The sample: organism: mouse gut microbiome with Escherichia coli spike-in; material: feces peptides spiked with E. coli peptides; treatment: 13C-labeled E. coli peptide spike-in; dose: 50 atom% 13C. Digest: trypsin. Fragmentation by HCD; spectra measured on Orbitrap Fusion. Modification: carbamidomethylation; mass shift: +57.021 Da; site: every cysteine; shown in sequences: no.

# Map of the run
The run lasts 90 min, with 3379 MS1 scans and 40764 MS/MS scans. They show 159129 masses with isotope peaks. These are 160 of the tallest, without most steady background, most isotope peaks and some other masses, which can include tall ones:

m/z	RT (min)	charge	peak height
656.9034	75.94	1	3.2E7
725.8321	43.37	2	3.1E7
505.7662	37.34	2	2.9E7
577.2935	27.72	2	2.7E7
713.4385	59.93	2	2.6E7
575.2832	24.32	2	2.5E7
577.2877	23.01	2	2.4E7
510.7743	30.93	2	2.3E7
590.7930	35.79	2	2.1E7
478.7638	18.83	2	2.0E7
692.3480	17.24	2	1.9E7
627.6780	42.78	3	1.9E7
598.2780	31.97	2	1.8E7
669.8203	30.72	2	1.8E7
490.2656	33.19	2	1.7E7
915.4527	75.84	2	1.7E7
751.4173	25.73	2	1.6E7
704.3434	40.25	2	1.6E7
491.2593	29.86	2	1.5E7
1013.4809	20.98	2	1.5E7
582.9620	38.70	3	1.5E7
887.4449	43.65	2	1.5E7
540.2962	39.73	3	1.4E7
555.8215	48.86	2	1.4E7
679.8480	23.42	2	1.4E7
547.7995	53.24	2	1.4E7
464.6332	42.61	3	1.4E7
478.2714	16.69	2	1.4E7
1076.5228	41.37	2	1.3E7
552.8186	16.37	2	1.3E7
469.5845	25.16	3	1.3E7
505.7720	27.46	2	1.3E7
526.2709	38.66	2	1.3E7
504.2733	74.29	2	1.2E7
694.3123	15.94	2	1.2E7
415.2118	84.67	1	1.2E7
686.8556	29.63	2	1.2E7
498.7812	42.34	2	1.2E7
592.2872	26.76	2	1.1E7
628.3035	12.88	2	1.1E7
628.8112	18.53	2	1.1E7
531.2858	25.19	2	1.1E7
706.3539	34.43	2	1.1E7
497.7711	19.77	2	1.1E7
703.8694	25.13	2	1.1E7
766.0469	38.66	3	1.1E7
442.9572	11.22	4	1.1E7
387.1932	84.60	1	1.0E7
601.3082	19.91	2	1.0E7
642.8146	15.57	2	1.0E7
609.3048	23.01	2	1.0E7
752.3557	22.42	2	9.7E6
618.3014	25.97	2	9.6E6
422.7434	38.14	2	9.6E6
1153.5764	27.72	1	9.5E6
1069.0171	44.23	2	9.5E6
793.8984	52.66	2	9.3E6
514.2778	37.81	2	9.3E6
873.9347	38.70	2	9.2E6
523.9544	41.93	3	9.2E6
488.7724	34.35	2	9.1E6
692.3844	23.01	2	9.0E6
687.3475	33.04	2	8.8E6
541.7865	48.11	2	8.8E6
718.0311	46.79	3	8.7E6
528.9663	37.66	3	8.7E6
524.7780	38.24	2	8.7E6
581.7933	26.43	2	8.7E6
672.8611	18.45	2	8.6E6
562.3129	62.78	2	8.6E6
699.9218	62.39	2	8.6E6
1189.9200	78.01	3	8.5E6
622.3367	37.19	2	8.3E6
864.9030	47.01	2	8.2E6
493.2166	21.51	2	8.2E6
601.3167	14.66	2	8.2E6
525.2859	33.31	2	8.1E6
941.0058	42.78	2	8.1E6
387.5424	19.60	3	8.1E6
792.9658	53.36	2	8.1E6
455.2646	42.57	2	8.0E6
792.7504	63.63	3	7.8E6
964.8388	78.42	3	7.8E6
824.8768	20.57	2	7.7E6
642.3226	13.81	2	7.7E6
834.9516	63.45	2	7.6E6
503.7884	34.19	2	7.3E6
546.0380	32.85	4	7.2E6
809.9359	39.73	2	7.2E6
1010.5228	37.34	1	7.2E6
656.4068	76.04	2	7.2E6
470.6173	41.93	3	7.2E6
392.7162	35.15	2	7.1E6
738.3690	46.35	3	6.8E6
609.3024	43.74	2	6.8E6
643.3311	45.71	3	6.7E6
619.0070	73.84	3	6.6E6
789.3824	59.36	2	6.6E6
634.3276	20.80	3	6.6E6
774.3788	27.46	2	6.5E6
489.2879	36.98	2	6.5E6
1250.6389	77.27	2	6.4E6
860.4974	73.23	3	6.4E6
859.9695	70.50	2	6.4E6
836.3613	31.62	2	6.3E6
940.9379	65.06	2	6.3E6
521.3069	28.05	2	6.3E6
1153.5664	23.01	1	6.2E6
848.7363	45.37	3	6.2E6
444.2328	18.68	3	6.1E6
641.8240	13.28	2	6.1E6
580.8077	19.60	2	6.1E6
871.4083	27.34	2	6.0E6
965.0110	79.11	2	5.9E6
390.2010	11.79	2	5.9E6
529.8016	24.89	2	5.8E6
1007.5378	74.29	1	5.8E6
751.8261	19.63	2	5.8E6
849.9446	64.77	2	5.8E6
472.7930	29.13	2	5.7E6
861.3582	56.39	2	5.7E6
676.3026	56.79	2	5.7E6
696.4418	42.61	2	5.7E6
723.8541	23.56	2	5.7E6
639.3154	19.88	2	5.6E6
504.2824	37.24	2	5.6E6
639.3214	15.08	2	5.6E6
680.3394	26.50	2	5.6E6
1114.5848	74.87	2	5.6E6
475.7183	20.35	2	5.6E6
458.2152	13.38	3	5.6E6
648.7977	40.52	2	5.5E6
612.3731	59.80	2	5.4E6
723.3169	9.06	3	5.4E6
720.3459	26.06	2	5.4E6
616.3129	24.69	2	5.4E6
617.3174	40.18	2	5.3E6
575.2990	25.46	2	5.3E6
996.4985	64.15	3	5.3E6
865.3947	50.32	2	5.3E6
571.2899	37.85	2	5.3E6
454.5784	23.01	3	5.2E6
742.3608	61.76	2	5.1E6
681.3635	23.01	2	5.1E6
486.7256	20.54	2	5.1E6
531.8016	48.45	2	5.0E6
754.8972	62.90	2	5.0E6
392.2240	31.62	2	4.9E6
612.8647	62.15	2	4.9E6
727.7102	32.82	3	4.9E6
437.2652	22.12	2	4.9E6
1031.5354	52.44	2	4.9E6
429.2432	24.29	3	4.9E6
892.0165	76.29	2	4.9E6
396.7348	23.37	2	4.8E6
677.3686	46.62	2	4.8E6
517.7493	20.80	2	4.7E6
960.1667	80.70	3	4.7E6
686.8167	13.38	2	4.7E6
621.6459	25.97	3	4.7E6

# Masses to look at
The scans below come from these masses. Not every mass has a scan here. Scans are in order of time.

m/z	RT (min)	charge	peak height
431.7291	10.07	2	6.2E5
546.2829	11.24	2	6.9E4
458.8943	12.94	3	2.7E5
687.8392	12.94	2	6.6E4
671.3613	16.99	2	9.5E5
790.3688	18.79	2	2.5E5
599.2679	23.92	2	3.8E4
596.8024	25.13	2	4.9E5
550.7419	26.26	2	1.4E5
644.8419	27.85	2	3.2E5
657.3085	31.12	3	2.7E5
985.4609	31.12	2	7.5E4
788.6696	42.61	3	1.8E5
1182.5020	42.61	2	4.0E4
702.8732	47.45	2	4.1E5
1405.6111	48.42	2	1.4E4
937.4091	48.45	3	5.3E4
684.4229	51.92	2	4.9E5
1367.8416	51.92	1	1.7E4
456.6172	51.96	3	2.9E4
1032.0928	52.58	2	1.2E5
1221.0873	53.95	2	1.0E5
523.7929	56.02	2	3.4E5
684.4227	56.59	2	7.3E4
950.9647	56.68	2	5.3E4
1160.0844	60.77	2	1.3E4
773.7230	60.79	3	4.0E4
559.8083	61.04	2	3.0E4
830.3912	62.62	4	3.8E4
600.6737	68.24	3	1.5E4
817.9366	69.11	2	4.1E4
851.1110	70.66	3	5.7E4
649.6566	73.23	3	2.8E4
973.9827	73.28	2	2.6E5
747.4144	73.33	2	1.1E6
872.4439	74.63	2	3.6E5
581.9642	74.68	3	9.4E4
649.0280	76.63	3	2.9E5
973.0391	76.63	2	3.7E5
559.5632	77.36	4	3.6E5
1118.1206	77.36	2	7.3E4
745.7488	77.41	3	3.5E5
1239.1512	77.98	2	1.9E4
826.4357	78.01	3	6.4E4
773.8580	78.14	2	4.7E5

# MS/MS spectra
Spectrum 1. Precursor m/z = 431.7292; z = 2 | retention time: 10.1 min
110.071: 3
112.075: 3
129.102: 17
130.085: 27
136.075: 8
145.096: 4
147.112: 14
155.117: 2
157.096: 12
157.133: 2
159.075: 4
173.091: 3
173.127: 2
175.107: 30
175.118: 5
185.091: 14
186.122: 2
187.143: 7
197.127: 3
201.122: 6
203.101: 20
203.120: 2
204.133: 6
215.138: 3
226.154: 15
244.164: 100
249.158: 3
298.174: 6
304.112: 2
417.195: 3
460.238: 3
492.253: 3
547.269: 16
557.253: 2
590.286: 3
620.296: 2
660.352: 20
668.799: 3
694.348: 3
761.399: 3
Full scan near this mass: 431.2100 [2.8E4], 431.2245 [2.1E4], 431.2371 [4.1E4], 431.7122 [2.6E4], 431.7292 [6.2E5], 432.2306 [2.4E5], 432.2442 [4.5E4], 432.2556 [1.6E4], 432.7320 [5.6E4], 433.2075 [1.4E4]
Fragment annotation: {"y1-H2O+": 129.102, "y1-NH3+": 130.085, "y1+": 147.112, "int. LS-CO": 173.127, "a2+": 175.107, "b2-H2O+": 185.091, "int. TL-CO": 187.143, "int. TL-H2O": 197.127, "int. LS": 201.122, "b2+": 203.101, "int. TL": 215.138, "y2-H2O+": 226.154, "y2+": 244.164, "b3-H2O+": 298.174, "int. STD": 304.112, "int. LSTD": 417.195, "y4+": 460.238, "y5+": 547.269, "y6+": 660.352, "y7+": 761.399}
Suggested sequence: TTLSTDPK (near certain)

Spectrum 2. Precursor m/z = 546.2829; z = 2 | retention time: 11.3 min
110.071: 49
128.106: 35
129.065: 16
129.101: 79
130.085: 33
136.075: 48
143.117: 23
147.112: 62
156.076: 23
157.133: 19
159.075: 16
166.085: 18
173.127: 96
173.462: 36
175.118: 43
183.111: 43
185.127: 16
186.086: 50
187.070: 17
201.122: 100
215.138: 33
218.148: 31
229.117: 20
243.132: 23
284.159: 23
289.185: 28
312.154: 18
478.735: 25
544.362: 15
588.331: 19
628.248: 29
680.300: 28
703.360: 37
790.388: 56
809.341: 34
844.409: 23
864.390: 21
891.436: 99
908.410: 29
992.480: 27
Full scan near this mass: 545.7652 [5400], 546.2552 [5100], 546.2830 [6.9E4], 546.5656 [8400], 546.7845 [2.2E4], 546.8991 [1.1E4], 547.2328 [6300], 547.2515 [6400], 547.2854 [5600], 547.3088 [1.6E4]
Fragment annotation: {"y1-H2O+": 129.101, "y1-NH3+": 130.085, "y1+": 147.112, "int. DA-CO": 159.075, "a2+": 173.127, "b2-H2O+": 183.111, "int. DA": 187.070, "b2+": 201.122, "y2+": 218.148, "int. EV": 229.117, "b3-H2O+": 284.159, "y3+": 289.185, "y6+": 588.331, "y7+": 703.360, "y8+": 790.388, "y9+": 891.436, "y10+": 992.480}
Suggested sequence: VTTSDAEVAAK (near certain)

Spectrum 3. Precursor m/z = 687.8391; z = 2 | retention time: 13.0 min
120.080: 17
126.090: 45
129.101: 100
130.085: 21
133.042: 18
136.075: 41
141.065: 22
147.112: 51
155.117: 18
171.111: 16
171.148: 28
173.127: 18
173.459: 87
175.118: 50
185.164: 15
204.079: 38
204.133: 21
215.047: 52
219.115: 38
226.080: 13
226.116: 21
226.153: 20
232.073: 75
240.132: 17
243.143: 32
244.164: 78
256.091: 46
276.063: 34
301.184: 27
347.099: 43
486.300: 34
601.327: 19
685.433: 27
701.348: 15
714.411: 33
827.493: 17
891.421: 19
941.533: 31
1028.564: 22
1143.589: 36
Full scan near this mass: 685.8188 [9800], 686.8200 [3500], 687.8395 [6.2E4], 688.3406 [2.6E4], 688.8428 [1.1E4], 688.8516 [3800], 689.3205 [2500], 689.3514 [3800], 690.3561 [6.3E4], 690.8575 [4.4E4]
Fragment annotation: {"y1-H2O+": 129.101, "y1-NH3+": 130.085, "imm C(cam)": 133.042, "y1+": 147.112, "a2+": 204.079, "y2-H2O+": 226.153, "b2+": 232.073, "y2+": 244.164, "b3+": 347.099, "y4+": 486.300, "y5+": 601.327, "y6+": 714.411, "y7+": 827.493, "y9+": 941.533, "y10+": 1028.564, "y11+": 1143.589}
Suggested sequence: ACDSGGILDNKPK (near certain)

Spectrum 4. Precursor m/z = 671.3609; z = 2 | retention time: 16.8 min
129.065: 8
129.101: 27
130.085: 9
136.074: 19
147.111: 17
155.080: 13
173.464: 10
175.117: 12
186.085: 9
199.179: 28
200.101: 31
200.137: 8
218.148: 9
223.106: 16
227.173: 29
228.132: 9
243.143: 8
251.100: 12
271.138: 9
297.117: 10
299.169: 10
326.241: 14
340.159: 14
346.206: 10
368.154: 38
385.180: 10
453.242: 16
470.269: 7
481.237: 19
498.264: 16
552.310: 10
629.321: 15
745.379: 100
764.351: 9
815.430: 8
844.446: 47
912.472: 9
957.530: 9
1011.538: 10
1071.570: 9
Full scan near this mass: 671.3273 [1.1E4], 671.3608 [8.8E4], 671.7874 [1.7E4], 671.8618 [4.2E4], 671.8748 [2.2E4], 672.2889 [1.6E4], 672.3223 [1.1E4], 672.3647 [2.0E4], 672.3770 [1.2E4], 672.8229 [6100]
Fragment annotation: {"int. AG": 129.065, "y1-H2O+": 129.101, "y1-NH3+": 130.085, "y1+": 147.111, "int. AAG": 200.101, "y2-H2O+": 200.137, "y2+": 218.148, "int. NI": 228.132, "a4+": 243.143, "b4+": 271.138, "y4+": 346.206, "b5-NH3+": 368.154, "b5+": 385.180, "a6+": 470.269, "b6-NH3+": 481.237, "b6+": 498.264, "y8+": 745.379, "y9+": 844.446, "y10+": 957.530, "y11+": 1071.570}
Suggested sequence: AAAGNIVPNSTGAAK (likely)

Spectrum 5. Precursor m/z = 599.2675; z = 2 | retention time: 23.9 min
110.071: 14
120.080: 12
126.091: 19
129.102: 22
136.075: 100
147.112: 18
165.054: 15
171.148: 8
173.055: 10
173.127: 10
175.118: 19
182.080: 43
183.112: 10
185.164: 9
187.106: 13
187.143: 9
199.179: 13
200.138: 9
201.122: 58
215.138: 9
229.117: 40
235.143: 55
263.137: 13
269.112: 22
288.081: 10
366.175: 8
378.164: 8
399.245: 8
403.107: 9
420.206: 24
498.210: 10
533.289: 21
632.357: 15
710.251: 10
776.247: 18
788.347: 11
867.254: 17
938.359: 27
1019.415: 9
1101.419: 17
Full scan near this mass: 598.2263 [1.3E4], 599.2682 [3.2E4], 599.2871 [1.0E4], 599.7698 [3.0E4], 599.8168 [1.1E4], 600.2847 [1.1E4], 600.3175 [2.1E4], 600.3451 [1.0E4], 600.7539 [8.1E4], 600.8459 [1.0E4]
Fragment annotation: {"y1-H2O+": 129.102, "imm Y": 136.075, "y1+": 147.112, "b2+": 173.055, "b3+": 288.081, "int. DYV": 378.164, "b4+": 403.107, "y4+": 420.206, "y5+": 533.289, "y6+": 632.357}
Suggested sequence: DGDDYVIN(deam)GTK (very likely)

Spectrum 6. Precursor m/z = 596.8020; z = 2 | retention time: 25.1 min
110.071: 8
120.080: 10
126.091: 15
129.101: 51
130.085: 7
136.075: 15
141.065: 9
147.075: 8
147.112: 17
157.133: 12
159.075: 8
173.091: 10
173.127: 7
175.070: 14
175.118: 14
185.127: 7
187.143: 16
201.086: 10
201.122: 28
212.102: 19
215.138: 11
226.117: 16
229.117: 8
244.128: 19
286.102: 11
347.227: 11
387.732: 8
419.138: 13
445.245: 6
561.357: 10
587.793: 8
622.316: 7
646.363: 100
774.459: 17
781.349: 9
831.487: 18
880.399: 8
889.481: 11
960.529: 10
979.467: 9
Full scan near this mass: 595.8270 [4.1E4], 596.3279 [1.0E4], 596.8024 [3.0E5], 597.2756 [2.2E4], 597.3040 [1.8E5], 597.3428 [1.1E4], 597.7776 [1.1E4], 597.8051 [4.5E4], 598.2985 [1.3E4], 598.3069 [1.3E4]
Fragment annotation: {"imm F": 120.080, "a2+": 147.075, "b2+": 175.070, "y1+": 175.118, "b3-H2O+": 286.102, "y6++": 387.732, "b4+": 419.138, "y7++": 445.245, "precursor-H2O++": 587.793, "y5+": 646.363, "y6+": 774.459, "y7+": 889.481}
Suggested sequence: SSEDKPFNLR (near certain)

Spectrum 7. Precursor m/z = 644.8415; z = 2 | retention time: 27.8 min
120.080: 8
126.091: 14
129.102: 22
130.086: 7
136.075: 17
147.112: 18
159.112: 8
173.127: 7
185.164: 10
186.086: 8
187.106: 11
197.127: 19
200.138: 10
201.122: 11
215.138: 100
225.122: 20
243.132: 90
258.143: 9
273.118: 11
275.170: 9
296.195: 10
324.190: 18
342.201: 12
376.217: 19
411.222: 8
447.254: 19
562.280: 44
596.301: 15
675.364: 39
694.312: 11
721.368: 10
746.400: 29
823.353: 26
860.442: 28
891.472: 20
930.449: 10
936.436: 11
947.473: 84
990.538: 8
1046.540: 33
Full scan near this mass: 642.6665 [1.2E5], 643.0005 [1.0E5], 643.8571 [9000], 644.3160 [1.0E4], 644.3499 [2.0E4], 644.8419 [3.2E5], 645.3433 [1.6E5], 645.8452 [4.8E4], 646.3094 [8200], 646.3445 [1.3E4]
Fragment annotation: {"y1-H2O+": 129.102, "y1-NH3+": 130.086, "y1+": 147.112, "int. VS-CO": 159.112, "int. NA": 186.086, "int. VS": 187.106, "a2+": 215.138, "b2-H2O+": 225.122, "b2+": 243.132, "y2-NH3+": 258.143, "int. SNA": 273.118, "y2+": 275.170, "b3-H2O+": 324.190, "b3+": 342.201, "y3+": 376.217, "b4-H2O+": 411.222, "y4+": 447.254, "y5+": 562.280, "b6-H2O+": 596.301, "y6+": 675.364, "y7+": 746.400, "y8+": 860.442, "y9-NH3+": 930.449, "y9+": 947.473, "y10+": 1046.540}
Suggested sequence: ELVSNAIDATQK (near certain)

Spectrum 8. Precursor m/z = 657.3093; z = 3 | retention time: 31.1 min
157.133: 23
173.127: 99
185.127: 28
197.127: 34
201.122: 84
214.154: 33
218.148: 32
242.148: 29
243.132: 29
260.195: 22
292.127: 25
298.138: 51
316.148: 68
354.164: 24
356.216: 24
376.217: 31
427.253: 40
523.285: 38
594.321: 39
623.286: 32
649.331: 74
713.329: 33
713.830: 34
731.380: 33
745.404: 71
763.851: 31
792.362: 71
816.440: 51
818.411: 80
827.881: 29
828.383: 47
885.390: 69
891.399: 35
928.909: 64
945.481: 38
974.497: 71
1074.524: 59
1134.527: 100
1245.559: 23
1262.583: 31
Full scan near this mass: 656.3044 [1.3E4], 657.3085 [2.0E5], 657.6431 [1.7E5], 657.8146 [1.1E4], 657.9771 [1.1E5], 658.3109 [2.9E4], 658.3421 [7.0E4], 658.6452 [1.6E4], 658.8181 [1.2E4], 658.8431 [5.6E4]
Fragment annotation: {"a2+": 173.127, "b2+": 201.122, "y2+": 218.148, "int. YQ": 292.127, "b3-H2O+": 298.138, "b3+": 316.148, "y4+": 376.217, "y5+": 523.285, "y6+": 594.321, "y12-NH3++": 623.286, "y13++": 713.329, "y13++ isotope": 713.830, "y7+": 731.380, "y14++": 763.851, "y15++": 792.362, "y8+": 818.411, "y16++": 827.881, "y16++ isotope": 828.383, "y17++": 885.390, "y18++": 928.909, "y10+": 974.497, "y11+": 1134.527, "y12-NH3+": 1245.559, "y12+": 1262.583}
Suggested sequence: LSDAGTYQCGVSHAFGTAK (near certain)

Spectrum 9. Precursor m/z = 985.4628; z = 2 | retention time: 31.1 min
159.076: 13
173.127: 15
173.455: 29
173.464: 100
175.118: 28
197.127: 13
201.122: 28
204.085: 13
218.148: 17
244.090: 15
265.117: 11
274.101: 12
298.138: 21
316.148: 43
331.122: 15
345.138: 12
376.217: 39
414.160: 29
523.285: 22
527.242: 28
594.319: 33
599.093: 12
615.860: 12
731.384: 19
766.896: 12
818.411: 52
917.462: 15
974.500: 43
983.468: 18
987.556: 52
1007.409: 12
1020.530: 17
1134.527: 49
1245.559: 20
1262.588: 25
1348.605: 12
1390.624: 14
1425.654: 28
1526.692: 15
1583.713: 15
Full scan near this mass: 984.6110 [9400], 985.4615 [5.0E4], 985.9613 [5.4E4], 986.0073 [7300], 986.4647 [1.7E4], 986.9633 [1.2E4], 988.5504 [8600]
The same neutral mass as scan 8, in a different charge state and at about the same time. Shared peaks include that scan's y4+, y5+, y6+, y7+, y8+, y10+, y11+ and y12+.
Fragment annotation: {"int. GT": 159.076, "a2+": 173.127, "b2+": 201.122, "y2+": 218.148, "int. DAG": 244.090, "int. TY": 265.117, "int. SDA": 274.101, "b3-H2O+": 298.138, "b3+": 316.148, "int. SDAG": 331.122, "int. DAGT": 345.138, "y4+": 376.217, "y5+": 523.285, "b6-H2O+": 527.242, "y6+": 594.319, "y7+": 731.384, "y8+": 818.411, "y10+": 974.500, "y11+": 1134.527, "y12-NH3+": 1245.559, "y12+": 1262.588, "y13+": 1425.654, "y14+": 1526.692, "y15+": 1583.713}
Suggested sequence: LSDAGTYQCGVSHAFGTAK (near certain)

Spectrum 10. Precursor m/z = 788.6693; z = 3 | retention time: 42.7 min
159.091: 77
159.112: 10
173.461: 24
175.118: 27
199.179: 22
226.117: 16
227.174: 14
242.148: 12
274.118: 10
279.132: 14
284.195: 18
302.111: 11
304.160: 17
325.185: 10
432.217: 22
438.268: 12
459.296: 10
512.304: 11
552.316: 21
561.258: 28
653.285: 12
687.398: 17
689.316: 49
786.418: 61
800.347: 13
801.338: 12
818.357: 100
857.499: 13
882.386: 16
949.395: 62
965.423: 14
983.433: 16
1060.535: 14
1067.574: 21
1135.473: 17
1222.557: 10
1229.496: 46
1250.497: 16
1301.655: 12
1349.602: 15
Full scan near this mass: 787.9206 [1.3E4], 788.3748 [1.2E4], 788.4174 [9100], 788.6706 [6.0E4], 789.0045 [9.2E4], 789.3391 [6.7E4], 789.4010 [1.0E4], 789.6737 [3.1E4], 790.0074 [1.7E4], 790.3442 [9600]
Fragment annotation: {"imm W": 159.091, "y1+": 175.118, "int. DW-CO": 274.118, "int. DW": 302.111, "y2+": 304.160, "y3+": 432.217, "y4+": 561.258, "b6+": 653.285, "y5+": 689.316, "y6-H2O+": 800.347, "y6-NH3+": 801.338, "y6+": 818.357, "b9+": 882.386, "y7+": 949.395, "b10-H2O+": 965.423, "b10+": 983.433, "y8+": 1135.473, "b12+": 1229.496, "y9+": 1250.497}
Suggested sequence: IGDTHEGTATMDWMEQEQER (near certain)

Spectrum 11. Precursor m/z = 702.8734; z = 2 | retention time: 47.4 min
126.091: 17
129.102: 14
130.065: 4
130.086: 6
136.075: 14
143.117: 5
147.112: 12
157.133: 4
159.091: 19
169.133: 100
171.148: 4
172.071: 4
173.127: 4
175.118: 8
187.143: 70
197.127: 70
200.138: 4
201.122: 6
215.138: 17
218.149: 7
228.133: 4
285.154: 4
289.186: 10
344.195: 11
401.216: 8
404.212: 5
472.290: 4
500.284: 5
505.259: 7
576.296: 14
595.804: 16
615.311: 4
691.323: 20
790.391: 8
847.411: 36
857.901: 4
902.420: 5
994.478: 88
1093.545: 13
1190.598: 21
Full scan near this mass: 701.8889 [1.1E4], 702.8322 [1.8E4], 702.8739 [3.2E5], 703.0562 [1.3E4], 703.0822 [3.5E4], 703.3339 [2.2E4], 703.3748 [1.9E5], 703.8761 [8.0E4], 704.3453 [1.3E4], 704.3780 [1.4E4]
Fragment annotation: {"y1-H2O+": 129.102, "y1-NH3+": 130.086, "y1+": 147.112, "a2+": 187.143, "b2-H2O+": 197.127, "y2-H2O+": 200.138, "y2-NH3+": 201.122, "b2+": 215.138, "y2+": 218.149, "y3+": 289.186, "int. PVF": 344.195, "int. PVFG": 401.216, "y4+": 404.212, "int. PVFGV": 500.284, "y5+": 505.259, "y6+": 576.296, "y12++": 595.804, "int. PVFGVD": 615.311, "y7+": 691.323, "y8+": 790.391, "y9+": 847.411, "y10+": 994.478, "y11+": 1093.545, "y12+": 1190.598}
Suggested sequence: TIPVFGVDATDAAK (near certain)

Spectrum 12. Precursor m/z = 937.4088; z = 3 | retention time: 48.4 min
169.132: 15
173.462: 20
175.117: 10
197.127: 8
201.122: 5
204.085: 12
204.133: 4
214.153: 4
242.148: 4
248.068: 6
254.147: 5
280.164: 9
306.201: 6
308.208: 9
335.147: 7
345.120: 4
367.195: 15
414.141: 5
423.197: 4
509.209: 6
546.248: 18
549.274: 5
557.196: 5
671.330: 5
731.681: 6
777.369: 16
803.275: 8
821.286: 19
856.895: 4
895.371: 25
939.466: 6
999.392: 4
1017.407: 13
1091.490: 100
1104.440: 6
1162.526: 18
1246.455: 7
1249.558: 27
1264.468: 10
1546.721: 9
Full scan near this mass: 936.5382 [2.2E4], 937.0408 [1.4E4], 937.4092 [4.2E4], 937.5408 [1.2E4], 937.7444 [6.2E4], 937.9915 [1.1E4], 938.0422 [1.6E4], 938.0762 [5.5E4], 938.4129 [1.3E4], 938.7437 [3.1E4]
Fragment annotation: {"int. PV-CO": 169.132, "y1+": 175.117, "int. PV": 197.127, "int. SL": 201.122, "a2+": 214.153, "b2+": 242.148, "int. SC": 248.068, "int. PVG": 254.147, "y2+": 335.147, "int. SCP": 345.120, "y9++": 546.248, "y4+": 549.274, "b5-NH3+": 557.196, "b7-H2O+": 803.275, "b7+": 821.286, "y7+": 895.371, "b9-H2O+": 999.392, "b9+": 1017.407, "y9+": 1091.490, "b10+": 1104.440, "y10+": 1162.526, "b11-H2O+": 1246.455, "y11+": 1249.558, "b11+": 1264.468, "y14+": 1546.721}
Suggested sequence: QLCGDSCPVSCPSLSAPVGCETICR (near certain)

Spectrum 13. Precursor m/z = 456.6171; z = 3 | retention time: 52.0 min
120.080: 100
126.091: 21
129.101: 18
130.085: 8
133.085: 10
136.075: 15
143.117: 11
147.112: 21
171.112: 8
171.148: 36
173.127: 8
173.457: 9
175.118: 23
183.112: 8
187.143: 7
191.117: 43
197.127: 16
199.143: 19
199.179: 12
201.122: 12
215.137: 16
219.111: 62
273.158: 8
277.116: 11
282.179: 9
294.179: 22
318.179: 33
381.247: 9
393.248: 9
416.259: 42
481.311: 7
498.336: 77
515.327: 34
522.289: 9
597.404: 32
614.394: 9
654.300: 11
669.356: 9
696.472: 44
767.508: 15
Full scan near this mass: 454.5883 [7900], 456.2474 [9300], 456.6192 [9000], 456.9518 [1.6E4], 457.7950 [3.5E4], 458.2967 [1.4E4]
Fragment annotation: {"a2+": 171.148, "y1+": 175.118, "b2+": 199.143, "b4-H2O+": 381.247, "y4+": 416.259, "y5+": 515.327, "y6+": 614.394}
Suggested sequence: VVVTVAGQVVGLAR (very likely)

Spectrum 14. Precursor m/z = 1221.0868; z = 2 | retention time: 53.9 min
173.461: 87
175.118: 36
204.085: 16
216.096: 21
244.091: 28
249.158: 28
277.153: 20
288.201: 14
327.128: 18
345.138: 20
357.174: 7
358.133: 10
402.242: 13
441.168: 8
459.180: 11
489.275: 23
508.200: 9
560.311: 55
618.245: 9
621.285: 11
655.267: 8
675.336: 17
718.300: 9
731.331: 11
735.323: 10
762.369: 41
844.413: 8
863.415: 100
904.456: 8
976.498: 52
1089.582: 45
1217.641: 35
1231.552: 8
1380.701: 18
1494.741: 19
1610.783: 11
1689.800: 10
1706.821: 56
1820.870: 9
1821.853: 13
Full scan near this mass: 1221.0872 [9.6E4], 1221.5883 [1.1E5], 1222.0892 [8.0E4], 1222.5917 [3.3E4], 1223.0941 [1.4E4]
Fragment annotation: {"y1+": 175.118, "int. TN": 216.096, "int. NE": 244.091, "a2+": 249.158, "b2+": 277.153, "y2+": 288.201, "int. NPD": 327.128, "int. TNE": 345.138, "int. NEN": 358.133, "y3+": 402.242, "int. NPDN": 441.168, "int. TNEN": 459.180, "y4+": 489.275, "int. YTNE": 508.200, "y5+": 560.311, "int. PDNYQ": 618.245, "b5+": 621.285, "y6+": 675.336, "b6-NH3+": 718.300, "int. PDNYQL": 731.331, "b6+": 735.323, "y7+": 762.369, "y8+": 863.415, "y9+": 976.498, "y10+": 1089.582, "y11+": 1217.641, "y12+": 1380.701, "y13+": 1494.741, "y15-NH3+": 1689.800, "y15+": 1706.821, "y16+": 1820.870}
Suggested sequence: LYTNENPDNYQLITSDASNIR (near certain)

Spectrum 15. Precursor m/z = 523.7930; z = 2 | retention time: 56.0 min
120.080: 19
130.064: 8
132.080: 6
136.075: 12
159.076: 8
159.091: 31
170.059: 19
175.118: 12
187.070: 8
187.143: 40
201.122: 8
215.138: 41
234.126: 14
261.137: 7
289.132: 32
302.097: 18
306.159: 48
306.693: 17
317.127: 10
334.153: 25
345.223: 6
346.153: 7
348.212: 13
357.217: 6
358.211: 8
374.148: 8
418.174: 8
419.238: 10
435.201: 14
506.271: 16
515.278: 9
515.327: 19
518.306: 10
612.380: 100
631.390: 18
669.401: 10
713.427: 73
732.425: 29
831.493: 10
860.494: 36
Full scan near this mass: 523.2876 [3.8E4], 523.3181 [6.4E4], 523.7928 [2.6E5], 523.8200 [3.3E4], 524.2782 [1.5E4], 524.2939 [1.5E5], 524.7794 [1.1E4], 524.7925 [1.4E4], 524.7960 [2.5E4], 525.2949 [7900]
Fragment annotation: {"imm F": 120.080, "imm W": 159.091, "y1+": 175.118, "a2+": 306.159, "y6++": 306.693, "b2+": 334.153, "y3+": 345.223, "y7-H2O++": 348.212, "y7++": 357.217, "b3+": 435.201, "precursor-NH3++": 515.278, "y5+": 515.327, "y6+": 612.380, "y7+": 713.427, "y8+": 860.494}
Suggested sequence: WFTPGIGIR (toss-up); or WFTPGIGLR (toss-up)
The I/L forms fit the peaks equally well.

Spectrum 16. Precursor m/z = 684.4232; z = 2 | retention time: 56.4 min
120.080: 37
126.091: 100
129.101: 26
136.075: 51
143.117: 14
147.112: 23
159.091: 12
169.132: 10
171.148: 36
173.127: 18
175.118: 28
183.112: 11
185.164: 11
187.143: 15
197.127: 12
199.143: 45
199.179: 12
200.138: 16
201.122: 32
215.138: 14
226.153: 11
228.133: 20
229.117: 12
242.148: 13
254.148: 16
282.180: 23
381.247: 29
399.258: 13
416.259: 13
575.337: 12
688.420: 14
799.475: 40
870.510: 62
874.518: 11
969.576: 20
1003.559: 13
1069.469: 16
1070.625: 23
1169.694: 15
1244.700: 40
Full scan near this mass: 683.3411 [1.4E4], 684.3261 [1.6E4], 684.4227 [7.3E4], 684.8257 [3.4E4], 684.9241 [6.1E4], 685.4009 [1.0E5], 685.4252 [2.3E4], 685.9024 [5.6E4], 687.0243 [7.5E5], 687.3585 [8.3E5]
The same neutral mass as scan 13, in a different charge state, but 4 min later. Shared peaks include scan 13's b2+, y1+ and y4+.
Fragment annotation: {"a2+": 171.148, "y1+": 175.118, "b2+": 199.143, "int. VAG": 228.133, "int. GLA": 242.148, "b4-H2O+": 381.247, "b4+": 399.258, "y4+": 416.259, "y8+": 799.475, "y9+": 870.510, "y10+": 969.576, "y11+": 1070.625, "y12+": 1169.694}
Suggested sequence: VVVTVAGQVVGLAR (near certain)

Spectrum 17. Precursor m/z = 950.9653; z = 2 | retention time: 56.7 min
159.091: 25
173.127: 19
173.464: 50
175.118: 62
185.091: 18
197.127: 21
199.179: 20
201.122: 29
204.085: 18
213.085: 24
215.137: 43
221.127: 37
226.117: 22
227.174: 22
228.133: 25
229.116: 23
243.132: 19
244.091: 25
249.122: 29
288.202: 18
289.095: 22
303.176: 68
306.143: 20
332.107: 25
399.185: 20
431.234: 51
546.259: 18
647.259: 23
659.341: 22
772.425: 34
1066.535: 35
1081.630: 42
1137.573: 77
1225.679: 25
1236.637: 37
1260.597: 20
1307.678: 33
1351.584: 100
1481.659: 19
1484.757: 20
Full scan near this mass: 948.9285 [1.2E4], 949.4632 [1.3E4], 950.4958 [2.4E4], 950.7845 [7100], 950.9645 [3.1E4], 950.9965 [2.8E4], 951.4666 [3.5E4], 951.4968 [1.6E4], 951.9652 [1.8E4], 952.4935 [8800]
Fragment annotation: {"a2+": 221.127, "b2+": 249.122, "int. CGA": 289.095, "b3+": 306.143, "b7-H2O+": 647.259, "y10+": 1066.535, "y11+": 1137.573, "y12+": 1236.637, "y13+": 1307.678}
Suggested sequence: TFGCGAAVATSSMATELVK (very likely)

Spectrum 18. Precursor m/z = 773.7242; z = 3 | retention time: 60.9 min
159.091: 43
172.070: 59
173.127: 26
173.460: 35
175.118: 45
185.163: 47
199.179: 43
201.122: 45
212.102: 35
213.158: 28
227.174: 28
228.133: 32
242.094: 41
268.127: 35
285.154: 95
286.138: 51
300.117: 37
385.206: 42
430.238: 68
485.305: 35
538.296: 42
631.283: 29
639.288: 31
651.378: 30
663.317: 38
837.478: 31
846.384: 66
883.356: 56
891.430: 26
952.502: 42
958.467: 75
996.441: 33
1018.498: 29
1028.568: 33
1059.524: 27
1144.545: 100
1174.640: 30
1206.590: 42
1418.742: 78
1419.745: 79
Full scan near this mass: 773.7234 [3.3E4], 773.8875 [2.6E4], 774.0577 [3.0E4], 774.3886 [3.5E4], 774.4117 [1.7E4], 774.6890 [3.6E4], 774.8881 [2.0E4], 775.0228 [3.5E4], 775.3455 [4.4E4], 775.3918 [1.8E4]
Fragment annotation: {"imm W": 159.091, "b2+": 172.070, "y1+": 175.118, "b3-NH3+": 268.127, "b3+": 285.154, "y4+": 538.296, "y5+": 651.378, "y7+": 837.478, "b16++": 891.430, "y8+": 952.502}
Suggested sequence: NGIYSPHWNLNAN(deam)SVIYVTR (very likely)

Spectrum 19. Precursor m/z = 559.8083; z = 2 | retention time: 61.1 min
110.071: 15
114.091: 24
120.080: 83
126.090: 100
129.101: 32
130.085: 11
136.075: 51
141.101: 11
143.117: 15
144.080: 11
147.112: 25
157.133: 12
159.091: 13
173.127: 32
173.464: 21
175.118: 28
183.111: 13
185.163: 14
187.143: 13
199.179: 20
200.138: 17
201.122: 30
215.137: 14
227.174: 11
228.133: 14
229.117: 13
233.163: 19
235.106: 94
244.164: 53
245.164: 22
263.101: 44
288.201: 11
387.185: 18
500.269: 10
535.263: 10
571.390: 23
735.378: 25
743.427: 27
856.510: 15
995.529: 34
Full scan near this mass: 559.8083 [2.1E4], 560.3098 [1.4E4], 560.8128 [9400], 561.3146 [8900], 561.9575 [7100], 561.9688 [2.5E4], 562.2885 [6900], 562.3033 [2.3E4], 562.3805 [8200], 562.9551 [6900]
Fragment annotation: {"imm F": 120.080, "y1-H2O+": 129.101, "y1-NH3+": 130.085, "y1+": 147.112, "a2+": 235.106, "y2+": 244.164, "b2+": 263.101, "int. LGTD": 387.185, "y7+": 743.427, "y8+": 856.510}
Suggested sequence: DFLGTDIIPK (likely)

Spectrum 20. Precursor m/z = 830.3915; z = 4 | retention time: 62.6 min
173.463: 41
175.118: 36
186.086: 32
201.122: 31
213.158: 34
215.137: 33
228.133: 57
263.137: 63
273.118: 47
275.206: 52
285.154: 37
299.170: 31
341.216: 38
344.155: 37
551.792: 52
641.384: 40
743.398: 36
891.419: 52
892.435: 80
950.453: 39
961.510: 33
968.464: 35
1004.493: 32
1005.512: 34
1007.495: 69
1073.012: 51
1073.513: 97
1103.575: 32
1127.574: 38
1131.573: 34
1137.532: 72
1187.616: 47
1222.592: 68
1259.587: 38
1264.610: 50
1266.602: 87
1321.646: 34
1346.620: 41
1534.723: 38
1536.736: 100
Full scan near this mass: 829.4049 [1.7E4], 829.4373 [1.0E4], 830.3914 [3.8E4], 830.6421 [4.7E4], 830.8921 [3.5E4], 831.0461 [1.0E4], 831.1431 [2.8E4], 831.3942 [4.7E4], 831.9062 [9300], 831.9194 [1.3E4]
Fragment annotation: {"int. AGG": 186.086, "int. GVA": 228.133, "b3+": 273.118, "y2+": 275.206, "int. AGGV": 285.154, "b4+": 344.155, "y8+": 961.510, "y17++": 1007.495, "y18++": 1073.012, "y18++ isotope": 1073.513, "y19++": 1137.532, "y21++": 1222.592}
Suggested sequence: ASNAGGVACSGLEMSQNAEHLSWTLEEVDKK (very likely)

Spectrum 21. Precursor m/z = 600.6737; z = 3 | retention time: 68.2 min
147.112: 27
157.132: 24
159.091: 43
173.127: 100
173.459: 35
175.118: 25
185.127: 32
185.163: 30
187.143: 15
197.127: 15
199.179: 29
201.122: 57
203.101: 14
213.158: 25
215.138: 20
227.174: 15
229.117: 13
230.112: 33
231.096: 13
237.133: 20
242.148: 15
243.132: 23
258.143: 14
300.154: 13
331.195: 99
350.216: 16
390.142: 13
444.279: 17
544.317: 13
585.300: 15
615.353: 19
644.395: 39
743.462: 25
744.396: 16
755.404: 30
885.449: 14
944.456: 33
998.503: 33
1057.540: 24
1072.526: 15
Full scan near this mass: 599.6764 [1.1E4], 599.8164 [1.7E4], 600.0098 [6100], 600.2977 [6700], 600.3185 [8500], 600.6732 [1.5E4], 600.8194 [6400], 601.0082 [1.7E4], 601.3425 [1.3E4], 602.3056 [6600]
Fragment annotation: {"y1+": 147.112, "b2+": 237.133, "y3+": 331.195, "b3+": 350.216, "y4+": 444.279, "y6+": 644.395, "y7+": 743.462, "b8+": 944.456, "b9+": 1057.540}
Suggested sequence: VHIFFQDGLVTVIPSK (near certain)

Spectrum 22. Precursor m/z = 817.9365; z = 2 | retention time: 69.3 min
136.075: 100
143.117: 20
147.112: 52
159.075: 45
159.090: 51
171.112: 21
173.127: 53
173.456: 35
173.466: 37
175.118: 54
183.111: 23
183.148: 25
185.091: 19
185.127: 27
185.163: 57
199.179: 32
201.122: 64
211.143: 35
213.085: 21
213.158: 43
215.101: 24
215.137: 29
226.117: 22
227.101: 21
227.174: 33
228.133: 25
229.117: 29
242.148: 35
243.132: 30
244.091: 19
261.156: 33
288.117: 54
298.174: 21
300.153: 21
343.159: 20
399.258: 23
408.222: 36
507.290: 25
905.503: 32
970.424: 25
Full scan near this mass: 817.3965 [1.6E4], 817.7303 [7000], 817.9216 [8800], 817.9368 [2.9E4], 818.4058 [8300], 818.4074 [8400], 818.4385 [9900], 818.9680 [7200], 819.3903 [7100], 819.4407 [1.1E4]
Fragment annotation: {"y1+": 147.112, "b2+": 159.075, "y2+": 261.156, "b3+": 288.117, "int. AEV": 300.153, "y3+": 408.222, "y4+": 507.290, "y8+": 905.503}
Suggested sequence: SAEVETLGELVVFNK (near certain)

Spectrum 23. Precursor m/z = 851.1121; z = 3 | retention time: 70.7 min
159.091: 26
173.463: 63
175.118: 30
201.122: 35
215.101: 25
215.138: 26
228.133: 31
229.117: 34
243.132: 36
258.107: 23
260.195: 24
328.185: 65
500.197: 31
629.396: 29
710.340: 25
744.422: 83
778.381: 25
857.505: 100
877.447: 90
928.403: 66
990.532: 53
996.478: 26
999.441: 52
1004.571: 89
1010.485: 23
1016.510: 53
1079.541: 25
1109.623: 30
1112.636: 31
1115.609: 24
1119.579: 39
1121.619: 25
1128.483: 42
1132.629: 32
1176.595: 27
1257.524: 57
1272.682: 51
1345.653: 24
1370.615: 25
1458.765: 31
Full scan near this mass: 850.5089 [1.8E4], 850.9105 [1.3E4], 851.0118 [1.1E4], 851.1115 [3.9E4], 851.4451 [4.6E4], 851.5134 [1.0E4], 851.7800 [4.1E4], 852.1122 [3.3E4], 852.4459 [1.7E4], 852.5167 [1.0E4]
Fragment annotation: {"int. DAA": 258.107, "y2+": 260.195, "y6+": 629.396, "b13++": 710.340, "y7+": 744.422, "b7+": 778.381, "y8+": 857.505, "b8+": 877.447, "b9+": 990.532, "y9+": 1004.571, "y10-NH3+": 1115.609, "b10+": 1119.579, "y10+": 1132.629, "b11+": 1176.595}
Suggested sequence: LGEHNINVLEGNEQFIDAANIIK (near certain)

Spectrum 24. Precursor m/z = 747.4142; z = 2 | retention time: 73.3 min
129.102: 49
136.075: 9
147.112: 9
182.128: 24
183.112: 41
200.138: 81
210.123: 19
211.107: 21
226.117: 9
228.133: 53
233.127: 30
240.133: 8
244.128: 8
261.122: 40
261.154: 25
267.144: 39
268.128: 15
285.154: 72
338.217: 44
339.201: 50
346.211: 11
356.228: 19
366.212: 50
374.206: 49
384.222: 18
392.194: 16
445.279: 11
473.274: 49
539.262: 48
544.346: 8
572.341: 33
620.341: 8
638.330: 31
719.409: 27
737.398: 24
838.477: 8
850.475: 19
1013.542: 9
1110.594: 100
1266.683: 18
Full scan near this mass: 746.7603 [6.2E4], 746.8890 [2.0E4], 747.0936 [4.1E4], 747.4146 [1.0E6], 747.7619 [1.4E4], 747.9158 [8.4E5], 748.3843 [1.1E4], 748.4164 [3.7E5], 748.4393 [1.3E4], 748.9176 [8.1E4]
Fragment annotation: {"y1-H2O+": 129.102, "imm Y": 136.075, "y1+": 147.112, "a2+": 200.138, "b2-H2O+": 210.123, "b2-NH3+": 211.107, "b2+": 228.133, "int. PY-CO": 233.127, "y2-NH3+": 244.128, "int. PY": 261.122, "y2+": 261.154, "b3-H2O+": 267.144, "b3-NH3+": 268.128, "b3+": 285.154, "int. VVF": 346.211, "a4+": 356.228, "b4-H2O+": 366.212, "int. PYI": 374.206, "b4+": 384.222, "y3+": 392.194, "int. VPYI": 473.274, "y4+": 539.262, "int. PYIVV": 572.341, "y5+": 638.330, "int. PYIVVF": 719.409, "y6+": 737.398, "b8-H2O+": 838.477, "y7+": 850.475, "y8+": 1013.542, "y9+": 1110.594, "y11+": 1266.683}
Suggested sequence: QVGVPYIVVFMNK (near certain)

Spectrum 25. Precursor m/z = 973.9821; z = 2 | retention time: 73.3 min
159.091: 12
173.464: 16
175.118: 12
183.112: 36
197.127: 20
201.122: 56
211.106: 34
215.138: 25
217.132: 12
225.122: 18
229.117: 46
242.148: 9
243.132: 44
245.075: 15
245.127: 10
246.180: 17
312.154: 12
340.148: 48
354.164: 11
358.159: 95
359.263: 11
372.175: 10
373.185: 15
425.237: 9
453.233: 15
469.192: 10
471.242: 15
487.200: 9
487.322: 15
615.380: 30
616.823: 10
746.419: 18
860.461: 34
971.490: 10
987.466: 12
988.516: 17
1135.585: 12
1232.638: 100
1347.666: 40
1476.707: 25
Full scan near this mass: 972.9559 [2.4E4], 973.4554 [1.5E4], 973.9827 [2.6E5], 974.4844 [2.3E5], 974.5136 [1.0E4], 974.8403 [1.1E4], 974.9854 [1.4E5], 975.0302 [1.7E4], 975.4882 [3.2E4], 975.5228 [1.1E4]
Fragment annotation: {"a2+": 201.122, "b2-H2O+": 211.106, "int. EL-CO": 215.138, "int. PF-CO": 217.132, "int. EL-H2O": 225.122, "b2+": 229.117, "int. QL": 242.148, "int. EL": 243.132, "int. ED": 245.075, "int. PF": 245.127, "y2+": 246.180, "b3-H2O+": 340.148, "int. ELE-H2O": 354.164, "b3+": 358.159, "y3+": 359.263, "int. ELE": 372.175, "int. PFQ": 373.185, "b4-H2O+": 453.233, "b4+": 471.242, "int. ELED": 487.200, "y4+": 487.322, "y6+": 615.380, "y11++": 616.823, "y7+": 746.419, "y8+": 860.461, "y9-NH3+": 971.490, "y9+": 988.516, "y10+": 1135.585, "y11+": 1232.638, "y12+": 1347.666, "y13+": 1476.707}
Suggested sequence: EVELEDPFQNMGAQLVK (near certain)

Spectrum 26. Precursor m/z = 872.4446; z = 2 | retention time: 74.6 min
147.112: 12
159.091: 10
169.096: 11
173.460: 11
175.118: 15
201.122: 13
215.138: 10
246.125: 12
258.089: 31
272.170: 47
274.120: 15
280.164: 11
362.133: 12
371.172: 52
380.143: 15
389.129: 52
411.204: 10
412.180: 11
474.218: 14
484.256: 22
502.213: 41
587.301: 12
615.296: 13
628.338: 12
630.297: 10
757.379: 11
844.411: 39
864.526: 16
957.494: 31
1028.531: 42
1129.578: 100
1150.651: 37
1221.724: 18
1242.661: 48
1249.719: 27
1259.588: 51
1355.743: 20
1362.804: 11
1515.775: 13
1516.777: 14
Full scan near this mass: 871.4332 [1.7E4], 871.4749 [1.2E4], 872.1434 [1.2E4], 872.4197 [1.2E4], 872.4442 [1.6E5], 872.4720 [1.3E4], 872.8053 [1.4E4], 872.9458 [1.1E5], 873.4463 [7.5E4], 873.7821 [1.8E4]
Fragment annotation: {"y1+": 175.118, "int. LS": 201.122, "int. IT": 215.138, "int. CL-CO": 246.125, "int. PC": 258.089, "y2+": 272.170, "int. CL": 274.120, "int. PCL": 371.172, "b3+": 389.129, "a4+": 474.218, "int. PCLI": 484.256, "b4+": 502.213, "a5+": 587.301, "b5+": 615.296, "y5+": 628.338, "y6+": 757.379, "y7+": 844.411, "y8+": 957.494, "y9+": 1028.531, "y10+": 1129.578, "y11+": 1242.661, "y12+": 1355.743, "y13+": 1515.775, "y13+ isotope": 1516.777}
Suggested sequence: MPCLITALSELNEPR (near certain)

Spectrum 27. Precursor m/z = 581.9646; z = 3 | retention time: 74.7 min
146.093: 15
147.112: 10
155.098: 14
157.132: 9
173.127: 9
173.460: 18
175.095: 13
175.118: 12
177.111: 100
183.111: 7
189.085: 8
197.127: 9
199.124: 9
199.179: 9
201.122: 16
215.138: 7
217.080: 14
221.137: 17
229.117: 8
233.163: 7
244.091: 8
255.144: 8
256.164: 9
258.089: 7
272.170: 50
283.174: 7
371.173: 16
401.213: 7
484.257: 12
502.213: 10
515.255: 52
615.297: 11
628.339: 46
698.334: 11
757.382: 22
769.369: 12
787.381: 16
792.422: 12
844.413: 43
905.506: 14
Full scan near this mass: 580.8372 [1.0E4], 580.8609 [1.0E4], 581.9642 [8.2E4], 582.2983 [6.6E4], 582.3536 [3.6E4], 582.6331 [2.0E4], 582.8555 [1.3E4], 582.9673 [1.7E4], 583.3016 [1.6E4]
Same neutral mass as scan 26, at another charge and at about the same time. Shared peaks include that scan's b4+, b5+, y1+, y2+, y5+, y6+ and y7+.
Fragment annotation: {"int. LS-CO": 173.127, "y1+": 175.118, "int. LS-H2O": 183.111, "int. SE-CO": 189.085, "int. IT-H2O": 197.127, "int. LS": 201.122, "int. IT": 215.138, "int. SE": 217.080, "int. NE": 244.091, "y2-NH3+": 255.144, "int. PC": 258.089, "y2+": 272.170, "int. PCL": 371.173, "y3+": 401.213, "int. PCLI": 484.257, "b4+": 502.213, "y4+": 515.255, "b5+": 615.297, "y5+": 628.339, "b6-H2O+": 698.334, "y6+": 757.382, "b7-H2O+": 769.369, "b7+": 787.381, "y7+": 844.413}
Suggested sequence: MPCLITALSELNEPR (near certain)

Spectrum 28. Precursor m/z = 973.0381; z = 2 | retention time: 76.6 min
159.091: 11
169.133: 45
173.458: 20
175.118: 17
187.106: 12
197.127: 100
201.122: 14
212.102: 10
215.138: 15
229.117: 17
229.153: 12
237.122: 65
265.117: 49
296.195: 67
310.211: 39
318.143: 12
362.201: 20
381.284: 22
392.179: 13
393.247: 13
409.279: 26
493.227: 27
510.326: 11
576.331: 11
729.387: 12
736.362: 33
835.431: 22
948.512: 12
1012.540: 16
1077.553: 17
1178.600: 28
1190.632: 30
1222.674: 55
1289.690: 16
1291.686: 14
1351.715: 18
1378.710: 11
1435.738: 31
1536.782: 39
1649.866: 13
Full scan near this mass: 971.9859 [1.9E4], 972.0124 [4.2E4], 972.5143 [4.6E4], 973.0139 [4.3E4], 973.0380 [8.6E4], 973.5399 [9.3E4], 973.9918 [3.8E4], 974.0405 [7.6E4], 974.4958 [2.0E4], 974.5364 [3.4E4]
Fragment annotation: {"a2+": 169.133, "b2+": 197.127, "int. SL": 201.122, "int. IT": 215.138, "b3+": 296.195, "int. PVI": 310.211, "y3+": 362.201, "a4+": 381.284, "b4+": 409.279, "b5+": 510.326, "y5+": 576.331, "y6+": 736.362, "y7+": 835.431, "y8+": 948.512, "y9+": 1077.553, "y10+": 1178.600, "y11+": 1291.686, "b13-H2O+": 1351.715, "y12+": 1378.710, "y13+": 1435.738, "y14+": 1536.782, "y15+": 1649.866}
Suggested sequence: VPVITGSLTELVCTLNTK (near certain)

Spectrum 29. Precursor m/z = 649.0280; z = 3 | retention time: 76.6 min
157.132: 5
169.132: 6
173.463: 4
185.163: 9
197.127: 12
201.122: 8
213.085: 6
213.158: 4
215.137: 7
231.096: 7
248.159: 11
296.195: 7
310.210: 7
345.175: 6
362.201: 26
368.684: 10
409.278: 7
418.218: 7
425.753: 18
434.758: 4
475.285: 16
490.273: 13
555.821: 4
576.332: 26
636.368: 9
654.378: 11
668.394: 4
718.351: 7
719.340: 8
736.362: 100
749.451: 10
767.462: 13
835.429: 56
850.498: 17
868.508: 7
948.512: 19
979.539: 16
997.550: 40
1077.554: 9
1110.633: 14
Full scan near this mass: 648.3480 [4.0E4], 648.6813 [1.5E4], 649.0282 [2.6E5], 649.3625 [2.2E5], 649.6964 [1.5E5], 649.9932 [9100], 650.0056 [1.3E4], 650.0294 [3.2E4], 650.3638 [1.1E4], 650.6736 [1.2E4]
The same neutral mass as scan 28, in a different charge state and at about the same time. Recurring here: scan 28's b3+, b4+, y3+, y5+, y6+, y7+, y8+ and y9+.
Fragment annotation: {"a2+": 169.132, "int. VI-CO": 185.163, "b2+": 197.127, "int. SL": 201.122, "int. TE-H2O": 213.085, "int. VI": 213.158, "int. IT": 215.137, "int. TE": 231.096, "y2+": 248.159, "b3+": 296.195, "int. PVI": 310.210, "y3-NH3+": 345.175, "y3+": 362.201, "y6++": 368.684, "b4+": 409.278, "y7++": 418.218, "y4+": 475.285, "y5+": 576.332, "b7-H2O+": 636.368, "b7+": 654.378, "y6-H2O+": 718.351, "y6-NH3+": 719.340, "y6+": 736.362, "b8-H2O+": 749.451, "b8+": 767.462, "y7+": 835.429, "b9-H2O+": 850.498, "b9+": 868.508, "y8+": 948.512, "b10-H2O+": 979.539, "b10+": 997.550, "y9+": 1077.554, "b11+": 1110.633}
Suggested sequence: VPVITGSLTELVCTLNTK (very likely)

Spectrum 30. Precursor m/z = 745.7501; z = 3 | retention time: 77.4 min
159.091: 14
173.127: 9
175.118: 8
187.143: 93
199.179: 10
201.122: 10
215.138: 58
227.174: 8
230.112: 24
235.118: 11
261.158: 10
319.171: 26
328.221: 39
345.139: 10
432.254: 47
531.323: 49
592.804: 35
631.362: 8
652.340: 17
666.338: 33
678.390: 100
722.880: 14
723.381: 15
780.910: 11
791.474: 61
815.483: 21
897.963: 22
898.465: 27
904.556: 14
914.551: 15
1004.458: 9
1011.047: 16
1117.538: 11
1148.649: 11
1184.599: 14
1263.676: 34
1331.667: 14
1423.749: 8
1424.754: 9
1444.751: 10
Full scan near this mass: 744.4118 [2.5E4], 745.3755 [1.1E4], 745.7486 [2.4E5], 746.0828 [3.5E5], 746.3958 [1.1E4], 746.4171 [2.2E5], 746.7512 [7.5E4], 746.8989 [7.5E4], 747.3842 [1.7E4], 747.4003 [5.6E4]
Fragment annotation: {"int. LS-CO": 173.127, "y1+": 175.118, "a2+": 187.143, "int. IL-CO": 199.179, "int. LS": 201.122, "b2+": 215.138, "int. IL": 227.174, "int. PH": 235.118, "int. FL": 261.158, "y3+": 319.171, "b3+": 328.221, "y4+": 432.254, "y5+": 531.323, "b11++": 592.804, "b12++": 666.338, "y6+": 678.390, "b13++": 722.880, "b13++ isotope": 723.381, "y14++": 780.910, "y7+": 791.474, "y16++": 897.963, "y16++ isotope": 898.465, "y8+": 904.556, "y18++": 1011.047, "y10-H2O+": 1148.649, "b11+": 1184.599, "b12+": 1331.667, "y13+": 1423.749, "y13+ isotope": 1424.754, "b13+": 1444.751}
Suggested sequence: TILLPHHADADFLLFVLSGR (near certain)

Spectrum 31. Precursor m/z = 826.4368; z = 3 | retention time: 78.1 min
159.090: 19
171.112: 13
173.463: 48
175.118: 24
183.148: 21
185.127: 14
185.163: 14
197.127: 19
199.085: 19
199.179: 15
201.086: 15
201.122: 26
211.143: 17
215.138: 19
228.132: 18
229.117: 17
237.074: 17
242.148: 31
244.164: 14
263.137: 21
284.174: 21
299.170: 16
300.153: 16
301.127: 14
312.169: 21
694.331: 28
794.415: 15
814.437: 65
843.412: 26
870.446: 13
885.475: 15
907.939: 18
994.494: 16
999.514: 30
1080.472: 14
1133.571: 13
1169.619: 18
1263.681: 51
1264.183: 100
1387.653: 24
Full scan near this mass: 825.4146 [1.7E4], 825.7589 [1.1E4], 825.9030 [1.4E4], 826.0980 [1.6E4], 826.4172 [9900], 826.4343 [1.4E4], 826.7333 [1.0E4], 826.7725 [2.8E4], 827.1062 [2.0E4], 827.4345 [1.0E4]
Fragment annotation: {"y1+": 175.118, "y7+": 814.437, "y8+": 885.475, "y9+": 999.514, "b10+": 1080.472, "y11+": 1169.619}
Suggested sequence: MGNFEAYGPILLGLNAPINDLSR via the M+2 peak (very likely)

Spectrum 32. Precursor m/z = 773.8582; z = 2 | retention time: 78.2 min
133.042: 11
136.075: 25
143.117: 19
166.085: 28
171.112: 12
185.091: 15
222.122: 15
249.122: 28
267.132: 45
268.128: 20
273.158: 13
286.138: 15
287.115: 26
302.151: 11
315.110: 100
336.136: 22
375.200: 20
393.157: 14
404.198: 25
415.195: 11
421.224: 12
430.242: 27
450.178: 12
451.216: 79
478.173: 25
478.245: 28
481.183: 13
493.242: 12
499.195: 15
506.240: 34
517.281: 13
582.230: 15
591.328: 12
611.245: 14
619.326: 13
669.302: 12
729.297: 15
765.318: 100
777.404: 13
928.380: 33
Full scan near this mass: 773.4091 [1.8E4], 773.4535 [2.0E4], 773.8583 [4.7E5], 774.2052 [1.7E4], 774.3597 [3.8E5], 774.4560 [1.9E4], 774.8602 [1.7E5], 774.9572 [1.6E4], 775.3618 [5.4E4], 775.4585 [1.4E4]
Fragment annotation: {"imm C(cam)": 133.042, "imm Y": 136.075, "a2+": 143.117, "y1+": 166.085, "b2+": 171.112, "int. PS": 185.091, "y2-H2O+": 249.122, "y2+": 267.132, "int. PST-H2O": 268.128, "int. PST": 286.138, "int. GMI": 302.151, "int. PGC": 315.110, "int. FGM": 336.136, "b4+": 375.200, "y4+": 451.216, "int. YPGC": 478.173, "a5+": 478.245, "int. PGCPS": 499.195, "b5+": 506.240, "a6+": 591.328, "y5+": 611.245, "b6+": 619.326, "y7+": 765.318, "y8+": 928.380}
Suggested sequence: GIFGMIYPGCPSTF (near certain)

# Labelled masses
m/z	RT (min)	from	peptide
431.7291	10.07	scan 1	TTLSTDPK
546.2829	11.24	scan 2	VTTSDAEVAAK
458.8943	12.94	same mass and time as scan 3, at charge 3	ACDSGGILDNKPK
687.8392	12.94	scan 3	ACDSGGILDNKPK
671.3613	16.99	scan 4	AAAGNIVPNSTGAAK (uncertain)
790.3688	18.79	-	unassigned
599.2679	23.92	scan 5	DGDDYVIN(deam)GTK
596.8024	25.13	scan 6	SSEDKPFNLR
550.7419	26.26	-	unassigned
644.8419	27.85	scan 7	ELVSNAIDATQK
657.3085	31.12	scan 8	LSDAGTYQCGVSHAFGTAK
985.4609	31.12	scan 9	LSDAGTYQCGVSHAFGTAK
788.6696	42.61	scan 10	IGDTHEGTATMDWMEQEQER
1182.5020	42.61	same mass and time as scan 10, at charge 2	IGDTHEGTATMDWMEQEQER
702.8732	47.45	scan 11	TIPVFGVDATDAAK
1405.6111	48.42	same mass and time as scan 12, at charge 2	QLCGDSCPVSCPSLSAPVGCETICR
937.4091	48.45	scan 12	QLCGDSCPVSCPSLSAPVGCETICR
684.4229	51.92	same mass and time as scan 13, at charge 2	VVVTVAGQVVGLAR
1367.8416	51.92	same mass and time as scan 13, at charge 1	VVVTVAGQVVGLAR
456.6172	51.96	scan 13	VVVTVAGQVVGLAR
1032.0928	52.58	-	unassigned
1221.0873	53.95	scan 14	LYTNENPDNYQLITSDASNIR
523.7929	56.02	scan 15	WFTPGIGIR (I or L uncertain)
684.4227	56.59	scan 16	VVVTVAGQVVGLAR
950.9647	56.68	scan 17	TFGCGAAVATSSMATELVK
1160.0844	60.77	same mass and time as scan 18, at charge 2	NGIYSPHWNLNAN(deam)SVIYVTR
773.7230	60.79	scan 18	NGIYSPHWNLNAN(deam)SVIYVTR
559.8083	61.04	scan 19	DFLGTDIIPK (uncertain)
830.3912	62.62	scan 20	ASNAGGVACSGLEMSQNAEHLSWTLEEVDKK
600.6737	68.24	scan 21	VHIFFQDGLVTVIPSK
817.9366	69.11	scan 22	SAEVETLGELVVFNK
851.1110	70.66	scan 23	LGEHNINVLEGNEQFIDAANIIK
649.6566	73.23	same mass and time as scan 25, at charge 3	EVELEDPFQNMGAQLVK
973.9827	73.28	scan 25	EVELEDPFQNMGAQLVK
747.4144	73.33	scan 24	QVGVPYIVVFMNK
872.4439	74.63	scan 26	MPCLITALSELNEPR
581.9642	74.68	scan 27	MPCLITALSELNEPR
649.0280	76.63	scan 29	VPVITGSLTELVCTLNTK
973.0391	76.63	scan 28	VPVITGSLTELVCTLNTK
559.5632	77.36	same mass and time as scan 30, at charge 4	TILLPHHADADFLLFVLSGR
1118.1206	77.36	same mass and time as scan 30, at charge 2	TILLPHHADADFLLFVLSGR
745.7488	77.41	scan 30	TILLPHHADADFLLFVLSGR
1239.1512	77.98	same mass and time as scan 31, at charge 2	MGNFEAYGPILLGLNAPINDLSR via the M+2 peak
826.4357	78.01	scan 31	MGNFEAYGPILLGLNAPINDLSR via the M+2 peak
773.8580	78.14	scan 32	GIFGMIYPGCPSTF